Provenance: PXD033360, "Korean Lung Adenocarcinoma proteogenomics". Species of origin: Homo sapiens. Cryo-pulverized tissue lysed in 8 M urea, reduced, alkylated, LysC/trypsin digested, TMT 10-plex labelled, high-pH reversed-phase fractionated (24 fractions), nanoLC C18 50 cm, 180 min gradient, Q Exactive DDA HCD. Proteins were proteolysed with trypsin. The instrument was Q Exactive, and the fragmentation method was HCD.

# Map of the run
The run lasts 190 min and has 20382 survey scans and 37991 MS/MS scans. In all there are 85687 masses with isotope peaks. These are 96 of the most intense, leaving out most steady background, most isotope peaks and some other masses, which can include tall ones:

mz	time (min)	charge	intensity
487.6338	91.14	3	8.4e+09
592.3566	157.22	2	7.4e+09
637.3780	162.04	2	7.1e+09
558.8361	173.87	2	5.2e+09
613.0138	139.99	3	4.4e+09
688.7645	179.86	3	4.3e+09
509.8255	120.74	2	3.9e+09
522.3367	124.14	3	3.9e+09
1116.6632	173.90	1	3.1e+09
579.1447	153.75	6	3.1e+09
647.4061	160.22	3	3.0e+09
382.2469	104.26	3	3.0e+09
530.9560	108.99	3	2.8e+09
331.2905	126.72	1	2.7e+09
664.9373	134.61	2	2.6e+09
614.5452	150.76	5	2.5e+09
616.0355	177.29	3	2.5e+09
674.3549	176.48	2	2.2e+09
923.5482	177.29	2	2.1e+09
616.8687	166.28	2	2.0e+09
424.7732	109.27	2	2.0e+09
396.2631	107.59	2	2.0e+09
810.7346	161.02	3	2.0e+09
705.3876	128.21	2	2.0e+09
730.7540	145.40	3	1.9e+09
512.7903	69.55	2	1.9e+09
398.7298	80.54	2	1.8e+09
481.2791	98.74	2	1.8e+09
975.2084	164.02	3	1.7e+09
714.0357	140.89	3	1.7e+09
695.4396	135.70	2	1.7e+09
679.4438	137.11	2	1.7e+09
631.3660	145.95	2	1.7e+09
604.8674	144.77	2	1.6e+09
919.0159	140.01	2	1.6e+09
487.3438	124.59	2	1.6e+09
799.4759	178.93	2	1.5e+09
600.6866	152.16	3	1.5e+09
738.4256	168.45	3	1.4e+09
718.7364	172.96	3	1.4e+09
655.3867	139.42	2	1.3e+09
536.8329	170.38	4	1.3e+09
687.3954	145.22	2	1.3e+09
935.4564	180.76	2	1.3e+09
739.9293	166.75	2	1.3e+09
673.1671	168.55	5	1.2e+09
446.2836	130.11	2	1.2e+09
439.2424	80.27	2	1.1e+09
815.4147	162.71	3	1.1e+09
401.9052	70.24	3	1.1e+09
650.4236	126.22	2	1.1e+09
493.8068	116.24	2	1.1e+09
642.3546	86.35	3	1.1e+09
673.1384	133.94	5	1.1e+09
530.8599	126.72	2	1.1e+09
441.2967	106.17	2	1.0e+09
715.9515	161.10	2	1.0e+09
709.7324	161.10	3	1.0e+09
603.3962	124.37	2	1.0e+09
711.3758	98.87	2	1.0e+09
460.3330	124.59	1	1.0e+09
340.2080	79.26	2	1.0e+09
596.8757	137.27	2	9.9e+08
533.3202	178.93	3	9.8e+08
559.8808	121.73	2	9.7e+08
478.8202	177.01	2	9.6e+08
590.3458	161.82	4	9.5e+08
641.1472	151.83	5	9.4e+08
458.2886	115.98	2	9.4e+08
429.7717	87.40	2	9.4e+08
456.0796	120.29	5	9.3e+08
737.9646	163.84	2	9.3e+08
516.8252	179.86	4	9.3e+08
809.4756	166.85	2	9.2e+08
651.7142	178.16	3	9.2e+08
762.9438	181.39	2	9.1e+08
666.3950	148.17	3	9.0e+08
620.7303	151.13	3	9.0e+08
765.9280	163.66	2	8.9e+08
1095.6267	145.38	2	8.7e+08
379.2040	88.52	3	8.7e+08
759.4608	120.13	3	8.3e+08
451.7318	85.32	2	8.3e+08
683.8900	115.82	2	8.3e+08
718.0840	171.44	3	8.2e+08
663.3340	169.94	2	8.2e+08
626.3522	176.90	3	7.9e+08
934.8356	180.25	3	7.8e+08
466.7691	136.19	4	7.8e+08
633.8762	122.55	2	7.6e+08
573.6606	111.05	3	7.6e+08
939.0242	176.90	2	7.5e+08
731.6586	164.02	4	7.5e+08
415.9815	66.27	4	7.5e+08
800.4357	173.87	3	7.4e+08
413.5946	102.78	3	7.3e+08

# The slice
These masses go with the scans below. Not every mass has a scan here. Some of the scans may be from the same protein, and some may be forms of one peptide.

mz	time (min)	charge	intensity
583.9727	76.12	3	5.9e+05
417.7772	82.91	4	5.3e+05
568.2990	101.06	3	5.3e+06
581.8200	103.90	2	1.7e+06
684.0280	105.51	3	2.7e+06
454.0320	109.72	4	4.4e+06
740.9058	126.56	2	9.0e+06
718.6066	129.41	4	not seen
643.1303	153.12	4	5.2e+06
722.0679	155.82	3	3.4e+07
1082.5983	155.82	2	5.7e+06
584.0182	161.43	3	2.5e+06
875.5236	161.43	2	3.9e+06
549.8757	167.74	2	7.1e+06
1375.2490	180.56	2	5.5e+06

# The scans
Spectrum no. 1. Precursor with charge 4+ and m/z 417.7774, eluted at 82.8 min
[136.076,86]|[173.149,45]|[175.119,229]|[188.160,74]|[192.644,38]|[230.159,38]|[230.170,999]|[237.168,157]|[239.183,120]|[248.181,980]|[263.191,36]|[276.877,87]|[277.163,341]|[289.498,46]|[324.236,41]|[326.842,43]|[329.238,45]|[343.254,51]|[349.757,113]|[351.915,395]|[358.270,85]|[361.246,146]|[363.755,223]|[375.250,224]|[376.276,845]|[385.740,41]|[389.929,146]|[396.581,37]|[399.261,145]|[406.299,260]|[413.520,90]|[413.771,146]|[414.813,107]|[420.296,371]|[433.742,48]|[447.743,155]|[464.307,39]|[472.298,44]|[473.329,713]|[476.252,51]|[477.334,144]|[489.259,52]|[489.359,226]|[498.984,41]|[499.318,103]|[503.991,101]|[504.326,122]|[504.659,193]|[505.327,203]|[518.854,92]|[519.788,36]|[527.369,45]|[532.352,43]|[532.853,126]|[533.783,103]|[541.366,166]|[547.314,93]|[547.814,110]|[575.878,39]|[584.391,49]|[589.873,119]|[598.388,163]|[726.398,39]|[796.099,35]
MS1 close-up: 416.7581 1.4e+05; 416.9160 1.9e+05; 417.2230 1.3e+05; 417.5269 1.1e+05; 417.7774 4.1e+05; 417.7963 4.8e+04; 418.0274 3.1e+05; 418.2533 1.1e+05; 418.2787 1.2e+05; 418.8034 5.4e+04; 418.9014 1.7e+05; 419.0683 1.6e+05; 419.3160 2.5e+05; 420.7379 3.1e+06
Top candidate: [TMT6plex]-RK[TMT6plex]LPQNPK[TMT6plex]
Confidence: 0.90
Runners-up: -
Ion assignments: y1 = 376.276; y2 = 473.329; y2++ = 237.168; b4++ = 477.334; b5++ = 541.366; b5+++ = 361.246; b6++ = 598.388; b6+++ = 399.261; b2-NH3++ = 363.755; b3-NH3++ = 420.296; b5-NH3++ = 532.853; b6-NH3++ = 589.873; p-NH3++++ = 413.520; whole tag = 230.170; p-NH3++++ 13C = 413.771

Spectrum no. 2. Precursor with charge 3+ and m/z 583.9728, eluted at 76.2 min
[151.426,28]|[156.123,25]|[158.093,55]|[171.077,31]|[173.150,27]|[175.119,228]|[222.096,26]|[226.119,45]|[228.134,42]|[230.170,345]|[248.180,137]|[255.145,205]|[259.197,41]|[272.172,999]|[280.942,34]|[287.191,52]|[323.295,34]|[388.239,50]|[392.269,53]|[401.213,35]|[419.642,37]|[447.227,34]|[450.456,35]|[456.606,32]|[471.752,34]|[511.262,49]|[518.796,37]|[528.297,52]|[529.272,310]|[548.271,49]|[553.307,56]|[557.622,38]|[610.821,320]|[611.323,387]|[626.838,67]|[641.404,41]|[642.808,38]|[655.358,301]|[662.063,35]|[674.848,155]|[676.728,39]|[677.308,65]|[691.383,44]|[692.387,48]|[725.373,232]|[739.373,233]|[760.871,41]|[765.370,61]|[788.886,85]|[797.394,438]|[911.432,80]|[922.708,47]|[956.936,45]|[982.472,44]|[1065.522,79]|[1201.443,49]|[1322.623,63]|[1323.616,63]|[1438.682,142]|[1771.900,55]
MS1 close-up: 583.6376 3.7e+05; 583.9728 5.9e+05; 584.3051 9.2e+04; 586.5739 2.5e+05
Top candidate: [TMT6plex]-GC[Carbamidomethyl]TEAK[TMT6plex]DQEPR picked at isotope +1
Confidence: 0.99
Runners-up: -
Ion assignments: y1 = 175.119; y2 = 272.172; y3 = 401.213; y4 = 529.272; b1 = 287.191; b3 = 548.271; b4 = 677.308; b6++ = 553.307; b7++ = 610.821; b8++ = 674.848; b9++ = 739.373; y1-NH3 = 158.093; y2-NH3 = 255.145; y4-H2O = 511.262; a1 = 259.197; whole tag = 230.170; b7++ 13C = 611.323

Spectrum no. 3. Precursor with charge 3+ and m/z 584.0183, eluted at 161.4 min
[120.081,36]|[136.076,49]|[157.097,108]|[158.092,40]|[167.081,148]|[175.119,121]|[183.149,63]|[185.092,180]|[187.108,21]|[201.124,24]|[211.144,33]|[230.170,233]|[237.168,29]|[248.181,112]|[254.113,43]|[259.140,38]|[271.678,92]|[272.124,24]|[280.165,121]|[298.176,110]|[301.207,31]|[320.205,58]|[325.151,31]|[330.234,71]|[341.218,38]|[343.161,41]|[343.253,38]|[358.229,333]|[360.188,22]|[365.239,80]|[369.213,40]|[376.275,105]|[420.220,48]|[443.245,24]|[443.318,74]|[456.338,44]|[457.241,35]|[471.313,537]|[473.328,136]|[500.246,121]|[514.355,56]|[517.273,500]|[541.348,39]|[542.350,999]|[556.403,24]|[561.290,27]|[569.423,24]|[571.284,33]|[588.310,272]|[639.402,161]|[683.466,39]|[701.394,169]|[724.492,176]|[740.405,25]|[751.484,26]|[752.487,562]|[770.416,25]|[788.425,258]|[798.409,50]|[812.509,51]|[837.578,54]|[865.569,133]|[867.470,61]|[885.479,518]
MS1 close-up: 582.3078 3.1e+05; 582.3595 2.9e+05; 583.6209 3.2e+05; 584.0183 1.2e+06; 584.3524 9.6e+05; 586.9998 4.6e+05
Top candidate: [TMT6plex]-QLAPLLPSLAPSSAR
Confidence: 0.99
Runners-up: -
Ion assignments: y1 = 175.119; y4 = 420.220; y5 = 517.273; y5++ = 259.140; y6 = 588.310; y7 = 701.394; y8 = 788.425; y9 = 885.479; y9++ = 443.245; b1 = 358.229; b2 = 471.313; b3 = 542.350; b4 = 639.402; b5 = 752.487; b6 = 865.569; y1-NH3 = 158.092; y5-NH3 = 500.246; y6-NH3 = 571.284; y8-H2O = 770.416; y9-H2O = 867.470; a1 = 330.234; a2 = 443.318; a3 = 514.355; a5 = 724.492; a6 = 837.578; internal PS-CO = 157.097; internal PS-H2O = 167.081; internal PL-CO = 183.149; internal PS = 185.092; internal SL = 201.124; internal PL = 211.144; internal PSS-H2O = 254.113; internal PSS = 272.124; internal LPS-H2O = 280.165; internal LPS = 298.176; internal APSS = 343.161; internal PSLA = 369.213; whole tag = 230.170

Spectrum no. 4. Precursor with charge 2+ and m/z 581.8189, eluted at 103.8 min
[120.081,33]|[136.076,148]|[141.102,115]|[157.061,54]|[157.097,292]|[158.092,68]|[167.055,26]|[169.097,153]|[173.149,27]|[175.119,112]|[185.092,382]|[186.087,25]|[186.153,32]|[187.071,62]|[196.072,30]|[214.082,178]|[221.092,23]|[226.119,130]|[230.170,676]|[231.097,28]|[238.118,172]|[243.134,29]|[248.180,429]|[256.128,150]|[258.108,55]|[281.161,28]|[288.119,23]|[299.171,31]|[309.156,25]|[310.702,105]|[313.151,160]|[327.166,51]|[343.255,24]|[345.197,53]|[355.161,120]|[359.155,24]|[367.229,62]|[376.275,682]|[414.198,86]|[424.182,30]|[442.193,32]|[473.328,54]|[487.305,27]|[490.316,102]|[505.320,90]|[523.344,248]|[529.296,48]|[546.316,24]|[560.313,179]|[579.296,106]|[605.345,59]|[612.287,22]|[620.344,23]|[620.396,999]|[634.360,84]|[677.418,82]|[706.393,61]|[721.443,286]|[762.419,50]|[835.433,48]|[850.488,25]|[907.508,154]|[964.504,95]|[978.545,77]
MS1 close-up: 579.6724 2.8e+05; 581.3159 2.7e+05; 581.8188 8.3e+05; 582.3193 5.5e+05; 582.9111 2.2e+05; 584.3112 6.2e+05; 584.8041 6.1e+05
Top candidate: SPAGETPFK[TMT6plex]
Confidence: 0.99
Runners-up: -
Ion assignments: y1 = 376.275; y2 = 523.344; y3 = 620.396; y4 = 721.443; y5 = 850.488; y6 = 907.508; y7 = 978.545; b2 = 185.092; b3 = 256.128; b4 = 313.151; b5 = 442.193; y8-H2O++ = 529.296; b3-H2O = 238.118; b5-H2O = 424.182; a2 = 157.097; a5 = 414.198; internal PA-CO = 141.102; internal PA = 169.097; internal GE = 187.071; internal PAG = 226.119; internal ET = 231.097; internal AGE = 258.108; internal GET = 288.119; internal PAGE = 355.161; internal AGET = 359.155; imm F = 120.081; whole tag = 230.170

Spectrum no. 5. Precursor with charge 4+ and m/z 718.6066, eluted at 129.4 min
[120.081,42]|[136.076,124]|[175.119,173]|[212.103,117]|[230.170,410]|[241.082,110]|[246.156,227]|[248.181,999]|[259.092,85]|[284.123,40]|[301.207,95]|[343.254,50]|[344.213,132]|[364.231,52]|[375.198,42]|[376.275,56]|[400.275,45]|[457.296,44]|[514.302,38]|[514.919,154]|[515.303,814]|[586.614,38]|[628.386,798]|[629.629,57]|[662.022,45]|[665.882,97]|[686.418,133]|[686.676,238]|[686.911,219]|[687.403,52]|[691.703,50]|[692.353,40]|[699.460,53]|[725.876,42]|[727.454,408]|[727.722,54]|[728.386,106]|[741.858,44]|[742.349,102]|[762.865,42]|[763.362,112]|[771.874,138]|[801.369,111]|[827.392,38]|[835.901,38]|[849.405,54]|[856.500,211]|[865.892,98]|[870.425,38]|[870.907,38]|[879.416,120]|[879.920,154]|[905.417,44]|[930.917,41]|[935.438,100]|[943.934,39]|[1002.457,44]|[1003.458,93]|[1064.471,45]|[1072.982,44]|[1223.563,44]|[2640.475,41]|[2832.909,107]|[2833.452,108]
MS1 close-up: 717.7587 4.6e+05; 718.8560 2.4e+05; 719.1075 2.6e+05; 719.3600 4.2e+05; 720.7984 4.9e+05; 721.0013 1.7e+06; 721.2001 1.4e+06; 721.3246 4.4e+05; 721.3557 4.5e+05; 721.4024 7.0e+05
Top candidate: [TMT6plex]-AVDLVEEESGAPGEEQRRWEEAR
Confidence: 0.99
Runners-up: -
Ion assignments: y1 = 175.119; y2 = 246.156; y3 = 375.198; y12++ = 771.874; y12+++ = 514.919; y14++ = 835.901; y15++ = 879.416; y15+++ = 586.614; y16++ = 943.934; y16+++ = 629.629; y18++ = 1072.982; b1 = 301.207; b2 = 400.275; b3 = 515.303; b4 = 628.386; b5 = 727.454; b6 = 856.500; y12-H2O++ = 762.865; y12-NH3++ = 763.362; y14-NH3++ = 827.392; y15-NH3++ = 870.907; y18-NH3++ = 1064.471; a5 = 699.460; internal EE-H2O = 241.082; internal EE = 259.092; internal PGE = 284.123; whole tag = 230.170; y15++ 13C = 879.920

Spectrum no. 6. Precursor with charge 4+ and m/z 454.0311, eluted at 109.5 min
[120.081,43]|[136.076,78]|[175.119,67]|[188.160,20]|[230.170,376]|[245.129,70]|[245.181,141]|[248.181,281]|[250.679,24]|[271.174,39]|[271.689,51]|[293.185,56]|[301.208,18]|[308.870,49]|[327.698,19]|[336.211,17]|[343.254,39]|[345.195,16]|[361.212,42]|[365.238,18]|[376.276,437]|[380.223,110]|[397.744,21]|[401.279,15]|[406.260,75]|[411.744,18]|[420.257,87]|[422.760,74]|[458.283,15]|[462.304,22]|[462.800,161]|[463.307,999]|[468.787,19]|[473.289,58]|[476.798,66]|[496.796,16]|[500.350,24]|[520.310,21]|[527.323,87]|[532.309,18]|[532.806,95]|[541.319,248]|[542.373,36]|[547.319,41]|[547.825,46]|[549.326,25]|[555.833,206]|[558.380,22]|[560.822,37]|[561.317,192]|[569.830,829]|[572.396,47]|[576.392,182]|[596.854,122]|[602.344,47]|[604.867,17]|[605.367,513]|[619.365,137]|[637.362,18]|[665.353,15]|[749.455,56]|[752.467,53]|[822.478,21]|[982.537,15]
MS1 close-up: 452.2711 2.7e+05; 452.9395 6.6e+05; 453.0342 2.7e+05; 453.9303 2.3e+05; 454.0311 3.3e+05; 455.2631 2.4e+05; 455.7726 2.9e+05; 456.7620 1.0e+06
Top candidate: [TMT6plex]-RREPALEGVLSK[TMT6plex]
Confidence: 0.99
Runners-up: -
Ion assignments: y1 = 376.276; y2 = 463.307; y3 = 576.392; b2 = 542.373; b2++ = 271.689; b3++ = 336.211; b5++ = 420.257; b6++ = 476.798; b7++ = 541.319; b7+++ = 361.212; b8++ = 569.830; b8+++ = 380.223; b9++ = 619.365; y3-H2O = 558.380; b3-NH3++ = 327.698; b5-NH3 = 822.478; b5-NH3++ = 411.744; b7-H2O++ = 532.309; b7-NH3++ = 532.806; b8-H2O++ = 560.822; b8-NH3++ = 561.317; whole tag = 230.170

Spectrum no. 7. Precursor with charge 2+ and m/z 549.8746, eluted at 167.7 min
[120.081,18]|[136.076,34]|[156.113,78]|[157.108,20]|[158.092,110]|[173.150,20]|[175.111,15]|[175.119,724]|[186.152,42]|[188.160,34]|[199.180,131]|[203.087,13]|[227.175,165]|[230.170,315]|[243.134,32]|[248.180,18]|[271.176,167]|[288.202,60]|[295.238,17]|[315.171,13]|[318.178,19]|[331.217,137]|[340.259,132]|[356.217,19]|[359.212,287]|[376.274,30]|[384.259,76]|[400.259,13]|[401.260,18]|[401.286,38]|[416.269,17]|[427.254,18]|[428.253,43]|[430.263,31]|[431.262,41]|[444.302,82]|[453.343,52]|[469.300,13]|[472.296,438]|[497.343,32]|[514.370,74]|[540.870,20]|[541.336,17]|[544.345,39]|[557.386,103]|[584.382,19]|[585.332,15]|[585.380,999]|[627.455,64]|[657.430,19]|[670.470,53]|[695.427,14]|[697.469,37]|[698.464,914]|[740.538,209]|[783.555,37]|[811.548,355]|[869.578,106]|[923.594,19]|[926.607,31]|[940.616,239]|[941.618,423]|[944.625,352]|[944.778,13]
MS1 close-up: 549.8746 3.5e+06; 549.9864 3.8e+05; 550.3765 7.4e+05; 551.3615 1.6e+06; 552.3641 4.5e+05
Top candidate: [TMT6plex]-ELLLLIR
Confidence: 0.50
Runners-up: [TMT6plex]-ELLLLLR (prob. 0.40); [TMT6plex]-EILILLR (prob. 0.10)
Leucine and isoleucine cannot be told apart here.
Ion assignments (top candidate): y1 = 175.119; y2 = 288.202; y3 = 401.286; y4 = 514.370; y5 = 627.455; y6 = 740.538; b1 = 359.212; b2 = 472.296; b3 = 585.380; b4 = 698.464; b5 = 811.548; y1-H2O = 157.108; y1-NH3 = 158.092; y2-NH3 = 271.176; y3-NH3 = 384.259; y4-NH3 = 497.343; a1 = 331.217; a2 = 444.302; a3 = 557.386; a4 = 670.470; a5 = 783.555; p-H2O++ = 540.870; internal LL-CO = 199.180; internal LL = 227.175; internal LLL = 340.259; internal LLLL = 453.343; whole tag = 230.170

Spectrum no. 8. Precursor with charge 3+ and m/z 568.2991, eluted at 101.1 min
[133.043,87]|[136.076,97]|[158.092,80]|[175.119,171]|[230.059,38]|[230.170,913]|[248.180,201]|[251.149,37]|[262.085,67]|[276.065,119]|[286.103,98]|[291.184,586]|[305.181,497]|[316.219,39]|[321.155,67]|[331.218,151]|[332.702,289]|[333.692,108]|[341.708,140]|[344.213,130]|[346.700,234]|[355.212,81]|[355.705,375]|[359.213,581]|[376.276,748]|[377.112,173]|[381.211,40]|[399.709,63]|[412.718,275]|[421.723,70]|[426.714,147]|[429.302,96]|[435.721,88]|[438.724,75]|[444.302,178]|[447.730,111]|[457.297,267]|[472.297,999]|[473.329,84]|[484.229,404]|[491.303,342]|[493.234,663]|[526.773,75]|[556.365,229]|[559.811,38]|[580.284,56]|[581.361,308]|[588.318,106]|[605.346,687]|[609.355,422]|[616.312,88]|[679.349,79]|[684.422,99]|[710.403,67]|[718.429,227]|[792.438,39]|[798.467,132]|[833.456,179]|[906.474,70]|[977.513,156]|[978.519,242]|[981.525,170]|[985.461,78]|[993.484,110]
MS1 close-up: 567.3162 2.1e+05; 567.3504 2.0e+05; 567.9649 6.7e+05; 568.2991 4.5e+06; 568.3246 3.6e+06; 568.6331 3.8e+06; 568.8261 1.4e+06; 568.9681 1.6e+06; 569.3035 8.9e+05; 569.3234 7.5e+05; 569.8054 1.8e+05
Top candidate: [TMT6plex]-ELHTC[Carbamidomethyl]DINDK[TMT6plex]
Confidence: 0.99
Runners-up: -
Ion assignments: y1 = 376.276; y2 = 491.303; y3 = 605.346; y4 = 718.429; y5 = 833.456; y6 = 993.484; b1 = 359.213; b2 = 472.297; b3 = 609.355; b3++ = 305.181; b4 = 710.403; b4++ = 355.705; b5++ = 435.721; b6 = 985.461; b6++ = 493.234; y3-NH3 = 588.318; b4-H2O++ = 346.700; b5-H2O++ = 426.714; b6-H2O++ = 484.229; a1 = 331.218; a2 = 444.302; a3 = 581.361; internal LH = 251.149; internal TC[Carbamidomethyl] = 262.085; internal C[Carbamidomethyl]D = 276.065; internal TC[Carbamidomethyl]D = 377.112; imm C(cam) = 133.043; whole tag = 230.170
Further peaks fit a co-eluting peptide: [TMT6plex]-NIVQNYR [z=2] - y1 = 175.119; b2 = 457.297; b3 = 556.365; y4 = 580.284; y5 = 679.349; b4 = 684.422; y6 = 792.438; b5 = 798.467

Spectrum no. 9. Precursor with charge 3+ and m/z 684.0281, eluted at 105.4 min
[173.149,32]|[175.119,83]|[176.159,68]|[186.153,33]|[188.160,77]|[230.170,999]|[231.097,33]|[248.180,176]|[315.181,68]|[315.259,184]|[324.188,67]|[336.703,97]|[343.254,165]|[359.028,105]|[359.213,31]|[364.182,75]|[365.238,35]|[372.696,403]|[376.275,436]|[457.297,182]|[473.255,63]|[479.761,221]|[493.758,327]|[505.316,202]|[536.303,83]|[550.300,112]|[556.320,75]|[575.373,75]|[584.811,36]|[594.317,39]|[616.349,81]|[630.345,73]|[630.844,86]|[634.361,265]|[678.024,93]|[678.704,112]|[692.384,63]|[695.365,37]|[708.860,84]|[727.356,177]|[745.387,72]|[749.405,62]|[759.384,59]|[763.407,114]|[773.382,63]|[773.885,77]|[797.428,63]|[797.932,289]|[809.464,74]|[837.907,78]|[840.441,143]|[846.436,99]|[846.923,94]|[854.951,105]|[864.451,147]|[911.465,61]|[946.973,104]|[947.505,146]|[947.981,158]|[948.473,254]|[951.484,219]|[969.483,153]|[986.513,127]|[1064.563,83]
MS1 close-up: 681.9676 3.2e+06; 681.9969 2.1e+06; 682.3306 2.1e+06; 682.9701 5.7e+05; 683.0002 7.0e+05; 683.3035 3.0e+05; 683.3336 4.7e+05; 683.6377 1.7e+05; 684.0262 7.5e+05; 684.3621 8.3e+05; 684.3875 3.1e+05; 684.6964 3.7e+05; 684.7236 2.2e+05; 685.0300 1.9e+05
Top candidate: [TMT6plex]-ENRDIEISTEEEK[TMT6plex]
Confidence: 0.99
Runners-up: -
Ion assignments: y1 = 376.275; y2 = 505.316; y3 = 634.361; y4 = 763.407; y5 = 864.451; y6 = 951.484; y7 = 1064.563; y12++ = 846.436; b1 = 359.213; b2 = 473.255; b3++ = 315.181; b4++ = 372.696; b6 = 986.513; b6++ = 493.758; b7++ = 550.300; b10++ = 708.860; b11++ = 773.382; b12++ = 837.907; y3-H2O = 616.349; y4-H2O = 745.387; b4-NH3 = 727.356; b4-NH3++ = 364.182; b5-NH3 = 840.441; b6-NH3 = 969.483; b8-H2O++ = 584.811; p-H2O+++ = 678.024; internal TE = 231.097; whole tag = 230.170; b11++ 13C = 773.885

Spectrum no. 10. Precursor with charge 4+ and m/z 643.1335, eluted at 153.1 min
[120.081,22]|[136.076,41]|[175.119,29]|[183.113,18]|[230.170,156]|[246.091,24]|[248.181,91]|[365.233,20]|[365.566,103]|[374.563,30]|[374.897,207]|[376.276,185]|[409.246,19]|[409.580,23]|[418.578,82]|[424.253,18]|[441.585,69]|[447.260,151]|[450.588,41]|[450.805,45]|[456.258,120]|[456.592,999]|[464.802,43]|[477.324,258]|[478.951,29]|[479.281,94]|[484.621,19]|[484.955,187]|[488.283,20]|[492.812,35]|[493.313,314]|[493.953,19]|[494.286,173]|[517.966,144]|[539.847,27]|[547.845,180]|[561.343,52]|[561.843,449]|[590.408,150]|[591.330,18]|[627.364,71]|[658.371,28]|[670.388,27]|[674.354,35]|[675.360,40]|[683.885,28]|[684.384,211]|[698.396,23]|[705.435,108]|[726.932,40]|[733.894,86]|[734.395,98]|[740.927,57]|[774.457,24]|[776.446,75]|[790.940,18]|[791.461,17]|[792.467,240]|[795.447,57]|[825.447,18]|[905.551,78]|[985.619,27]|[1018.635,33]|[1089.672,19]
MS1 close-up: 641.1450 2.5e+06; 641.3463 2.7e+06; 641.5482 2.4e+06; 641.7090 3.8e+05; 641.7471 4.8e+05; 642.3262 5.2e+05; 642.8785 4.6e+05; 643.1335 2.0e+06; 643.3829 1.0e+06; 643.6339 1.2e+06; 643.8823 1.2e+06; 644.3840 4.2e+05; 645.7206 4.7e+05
Top candidate: [TMT6plex]-K[TMT6plex]NGGLGHMNIALLSDLTK[TMT6plex]
Confidence: 0.99
Runners-up: -
Ion assignments: y1 = 376.276; y2 = 477.324; y3 = 590.408; y4 = 705.435; y5 = 792.467; y6 = 905.551; y7 = 1018.635; y8 = 1089.672; b5++ = 464.802; b6 = 985.619; b6++ = 493.313; b7++ = 561.843; b7+++ = 374.897; b8++ = 627.364; b8+++ = 418.578; b9++ = 684.384; b9+++ = 456.592; b10++ = 740.927; b10+++ = 494.286; b11++ = 776.446; b11+++ = 517.966; b16+++ = 698.396; y5-H2O = 774.457; internal MN = 246.091; whole tag = 230.170

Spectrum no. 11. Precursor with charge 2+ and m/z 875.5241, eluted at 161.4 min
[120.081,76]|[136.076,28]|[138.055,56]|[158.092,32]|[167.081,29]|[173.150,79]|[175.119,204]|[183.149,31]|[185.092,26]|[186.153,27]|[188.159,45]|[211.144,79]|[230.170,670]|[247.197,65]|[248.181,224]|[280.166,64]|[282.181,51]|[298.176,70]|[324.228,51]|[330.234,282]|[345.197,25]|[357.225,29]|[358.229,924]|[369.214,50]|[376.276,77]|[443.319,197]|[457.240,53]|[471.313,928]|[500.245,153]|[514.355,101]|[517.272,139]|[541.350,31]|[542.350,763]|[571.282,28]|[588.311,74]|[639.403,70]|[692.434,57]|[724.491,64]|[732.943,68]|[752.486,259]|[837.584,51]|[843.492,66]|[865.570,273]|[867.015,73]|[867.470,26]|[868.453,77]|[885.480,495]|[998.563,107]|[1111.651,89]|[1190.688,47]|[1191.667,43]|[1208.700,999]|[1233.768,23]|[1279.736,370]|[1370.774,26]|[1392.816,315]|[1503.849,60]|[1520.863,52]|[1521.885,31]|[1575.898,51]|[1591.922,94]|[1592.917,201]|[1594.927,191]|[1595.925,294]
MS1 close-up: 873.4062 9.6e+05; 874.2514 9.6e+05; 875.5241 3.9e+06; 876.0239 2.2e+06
The same neutral mass as scan 3, at another charge and at about the same time. Shared peaks include scan 3's b3, b4, b5, b6, y1, y5, y6 and y9.
Top candidate: [TMT6plex]-QLAPLLPSLAPSSAR
Confidence: 0.99
Runners-up: -
Ion assignments: y1 = 175.119; y5 = 517.272; y6 = 588.311; y9 = 885.480; y10 = 998.563; y11 = 1111.651; y12 = 1208.700; y13 = 1279.736; y14 = 1392.816; b1 = 358.229; b2 = 471.313; b3 = 542.350; b4 = 639.403; b5 = 752.486; b6 = 865.570; b10 = 1233.768; y1-NH3 = 158.092; y5-NH3 = 500.245; y6-NH3 = 571.282; y9-H2O = 867.470; y9-NH3 = 868.453; y12-H2O = 1190.688; y12-NH3 = 1191.667; a1 = 330.234; a2 = 443.319; a3 = 514.355; a5 = 724.491; p-NH3++ = 867.015; internal PS-H2O = 167.081; internal PL-CO = 183.149; internal PS = 185.092; internal PL = 211.144; internal LPS-H2O = 280.166; internal LAP = 282.181; internal LPS = 298.176; internal PLL = 324.228; internal PSLA = 369.214; whole tag = 230.170

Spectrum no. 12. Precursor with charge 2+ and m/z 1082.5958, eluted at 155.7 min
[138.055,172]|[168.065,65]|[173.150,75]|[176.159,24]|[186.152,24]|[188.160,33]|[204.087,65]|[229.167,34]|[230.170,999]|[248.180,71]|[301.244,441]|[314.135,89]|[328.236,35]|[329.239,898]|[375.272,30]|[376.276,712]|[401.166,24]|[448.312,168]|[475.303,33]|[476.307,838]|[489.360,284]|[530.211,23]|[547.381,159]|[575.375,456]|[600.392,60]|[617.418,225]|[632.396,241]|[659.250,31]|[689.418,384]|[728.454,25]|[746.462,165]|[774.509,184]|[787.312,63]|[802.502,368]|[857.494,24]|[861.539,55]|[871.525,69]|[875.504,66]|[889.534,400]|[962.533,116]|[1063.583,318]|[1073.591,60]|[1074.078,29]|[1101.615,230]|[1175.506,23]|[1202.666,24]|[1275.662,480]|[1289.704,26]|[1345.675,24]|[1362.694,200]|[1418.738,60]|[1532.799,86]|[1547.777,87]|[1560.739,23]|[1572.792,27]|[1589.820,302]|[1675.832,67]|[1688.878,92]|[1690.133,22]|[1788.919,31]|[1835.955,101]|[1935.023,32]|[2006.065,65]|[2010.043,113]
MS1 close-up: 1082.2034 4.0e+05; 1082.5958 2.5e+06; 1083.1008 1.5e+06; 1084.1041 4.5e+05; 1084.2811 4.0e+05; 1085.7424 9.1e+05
Top candidate: [TMT6plex]-VFVGGLSPDTSEEQIK[TMT6plex]
Confidence: 0.99
Runners-up: -
Ion assignments: y1 = 376.276; y2 = 489.360; y3 = 617.418; y4 = 746.462; y5 = 875.504; y6 = 962.533; y7 = 1063.583; y9 = 1275.662; y10 = 1362.694; y12 = 1532.799; y13 = 1589.820; y14 = 1688.878; y15 = 1835.955; b1 = 329.239; b2 = 476.307; b3 = 575.375; b4 = 632.396; b5 = 689.418; b6 = 802.502; b7 = 889.534; b9 = 1101.615; b10 = 1202.666; b11 = 1289.704; b12 = 1418.738; b13 = 1547.777; b14 = 1675.832; b15 = 1788.919; y3-NH3 = 600.392; y4-H2O = 728.454; y5-H2O = 857.494; y10-NH3 = 1345.675; y13-NH3 = 1572.792; b7-H2O = 871.525; a1 = 301.244; a2 = 448.312; a3 = 547.381; a6 = 774.509; a7 = 861.539; p-H2O++ = 1073.591; p-NH3++ = 1074.078; internal PDT = 314.135; internal SPDT = 401.166; internal PDTSE = 530.211; internal PDTSEE = 659.250; whole tag = 230.170

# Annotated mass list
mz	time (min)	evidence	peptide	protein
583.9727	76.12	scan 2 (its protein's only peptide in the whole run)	[TMT6plex]-GC[Carbamidomethyl]TEAK[TMT6plex]DQEPR picked at isotope +1	CD177 (rests on one peptide)
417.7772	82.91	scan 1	[TMT6plex]-RK[TMT6plex]LPQNPK[TMT6plex]	DCAF1
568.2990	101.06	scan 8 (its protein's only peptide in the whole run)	[TMT6plex]-ELHTC[Carbamidomethyl]DINDK[TMT6plex]	MOXD1 (rests on one peptide)
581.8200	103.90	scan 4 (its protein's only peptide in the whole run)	SPAGETPFK[TMT6plex]	POGLUT3 (rests on one peptide)
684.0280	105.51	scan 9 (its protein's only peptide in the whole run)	[TMT6plex]-ENRDIEISTEEEK[TMT6plex]	LARP7 (rests on one peptide)
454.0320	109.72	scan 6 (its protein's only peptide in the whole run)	[TMT6plex]-RREPALEGVLSK[TMT6plex]	OSBPL10 (rests on one peptide)
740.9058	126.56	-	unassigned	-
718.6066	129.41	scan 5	[TMT6plex]-AVDLVEEESGAPGEEQRRWEEAR	DHX16
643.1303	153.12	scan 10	[TMT6plex]-K[TMT6plex]NGGLGHMNIALLSDLTK[TMT6plex]	PRDX3
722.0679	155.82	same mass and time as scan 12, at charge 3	[TMT6plex]-VFVGGLSPDTSEEQIK[TMT6plex]	HNRNPDL
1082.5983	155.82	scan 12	[TMT6plex]-VFVGGLSPDTSEEQIK[TMT6plex]	HNRNPDL
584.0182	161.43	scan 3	[TMT6plex]-QLAPLLPSLAPSSAR	HNRNPDL
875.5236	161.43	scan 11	[TMT6plex]-QLAPLLPSLAPSSAR	HNRNPDL
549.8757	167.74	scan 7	[TMT6plex]-ELLLLIR (I or L uncertain)	DCAF1 (or a close relative)
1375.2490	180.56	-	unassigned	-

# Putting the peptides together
- Scans 1 and 7: 2 peptides of DDB1- and CUL4-associated factor 1 (DCAF1, Q9Y4B6). These scans cover residues 709-716 and 849-855 of its 1507 residues. 1 of the peptides could also come from a close relative.
- Scans 3, 11 and 12: 2 peptides of Heterogeneous nuclear ribonucleoprotein D-like (HNRNPDL, O14979). These scans cover residues 37-51 and 235-250 of its 420 residues.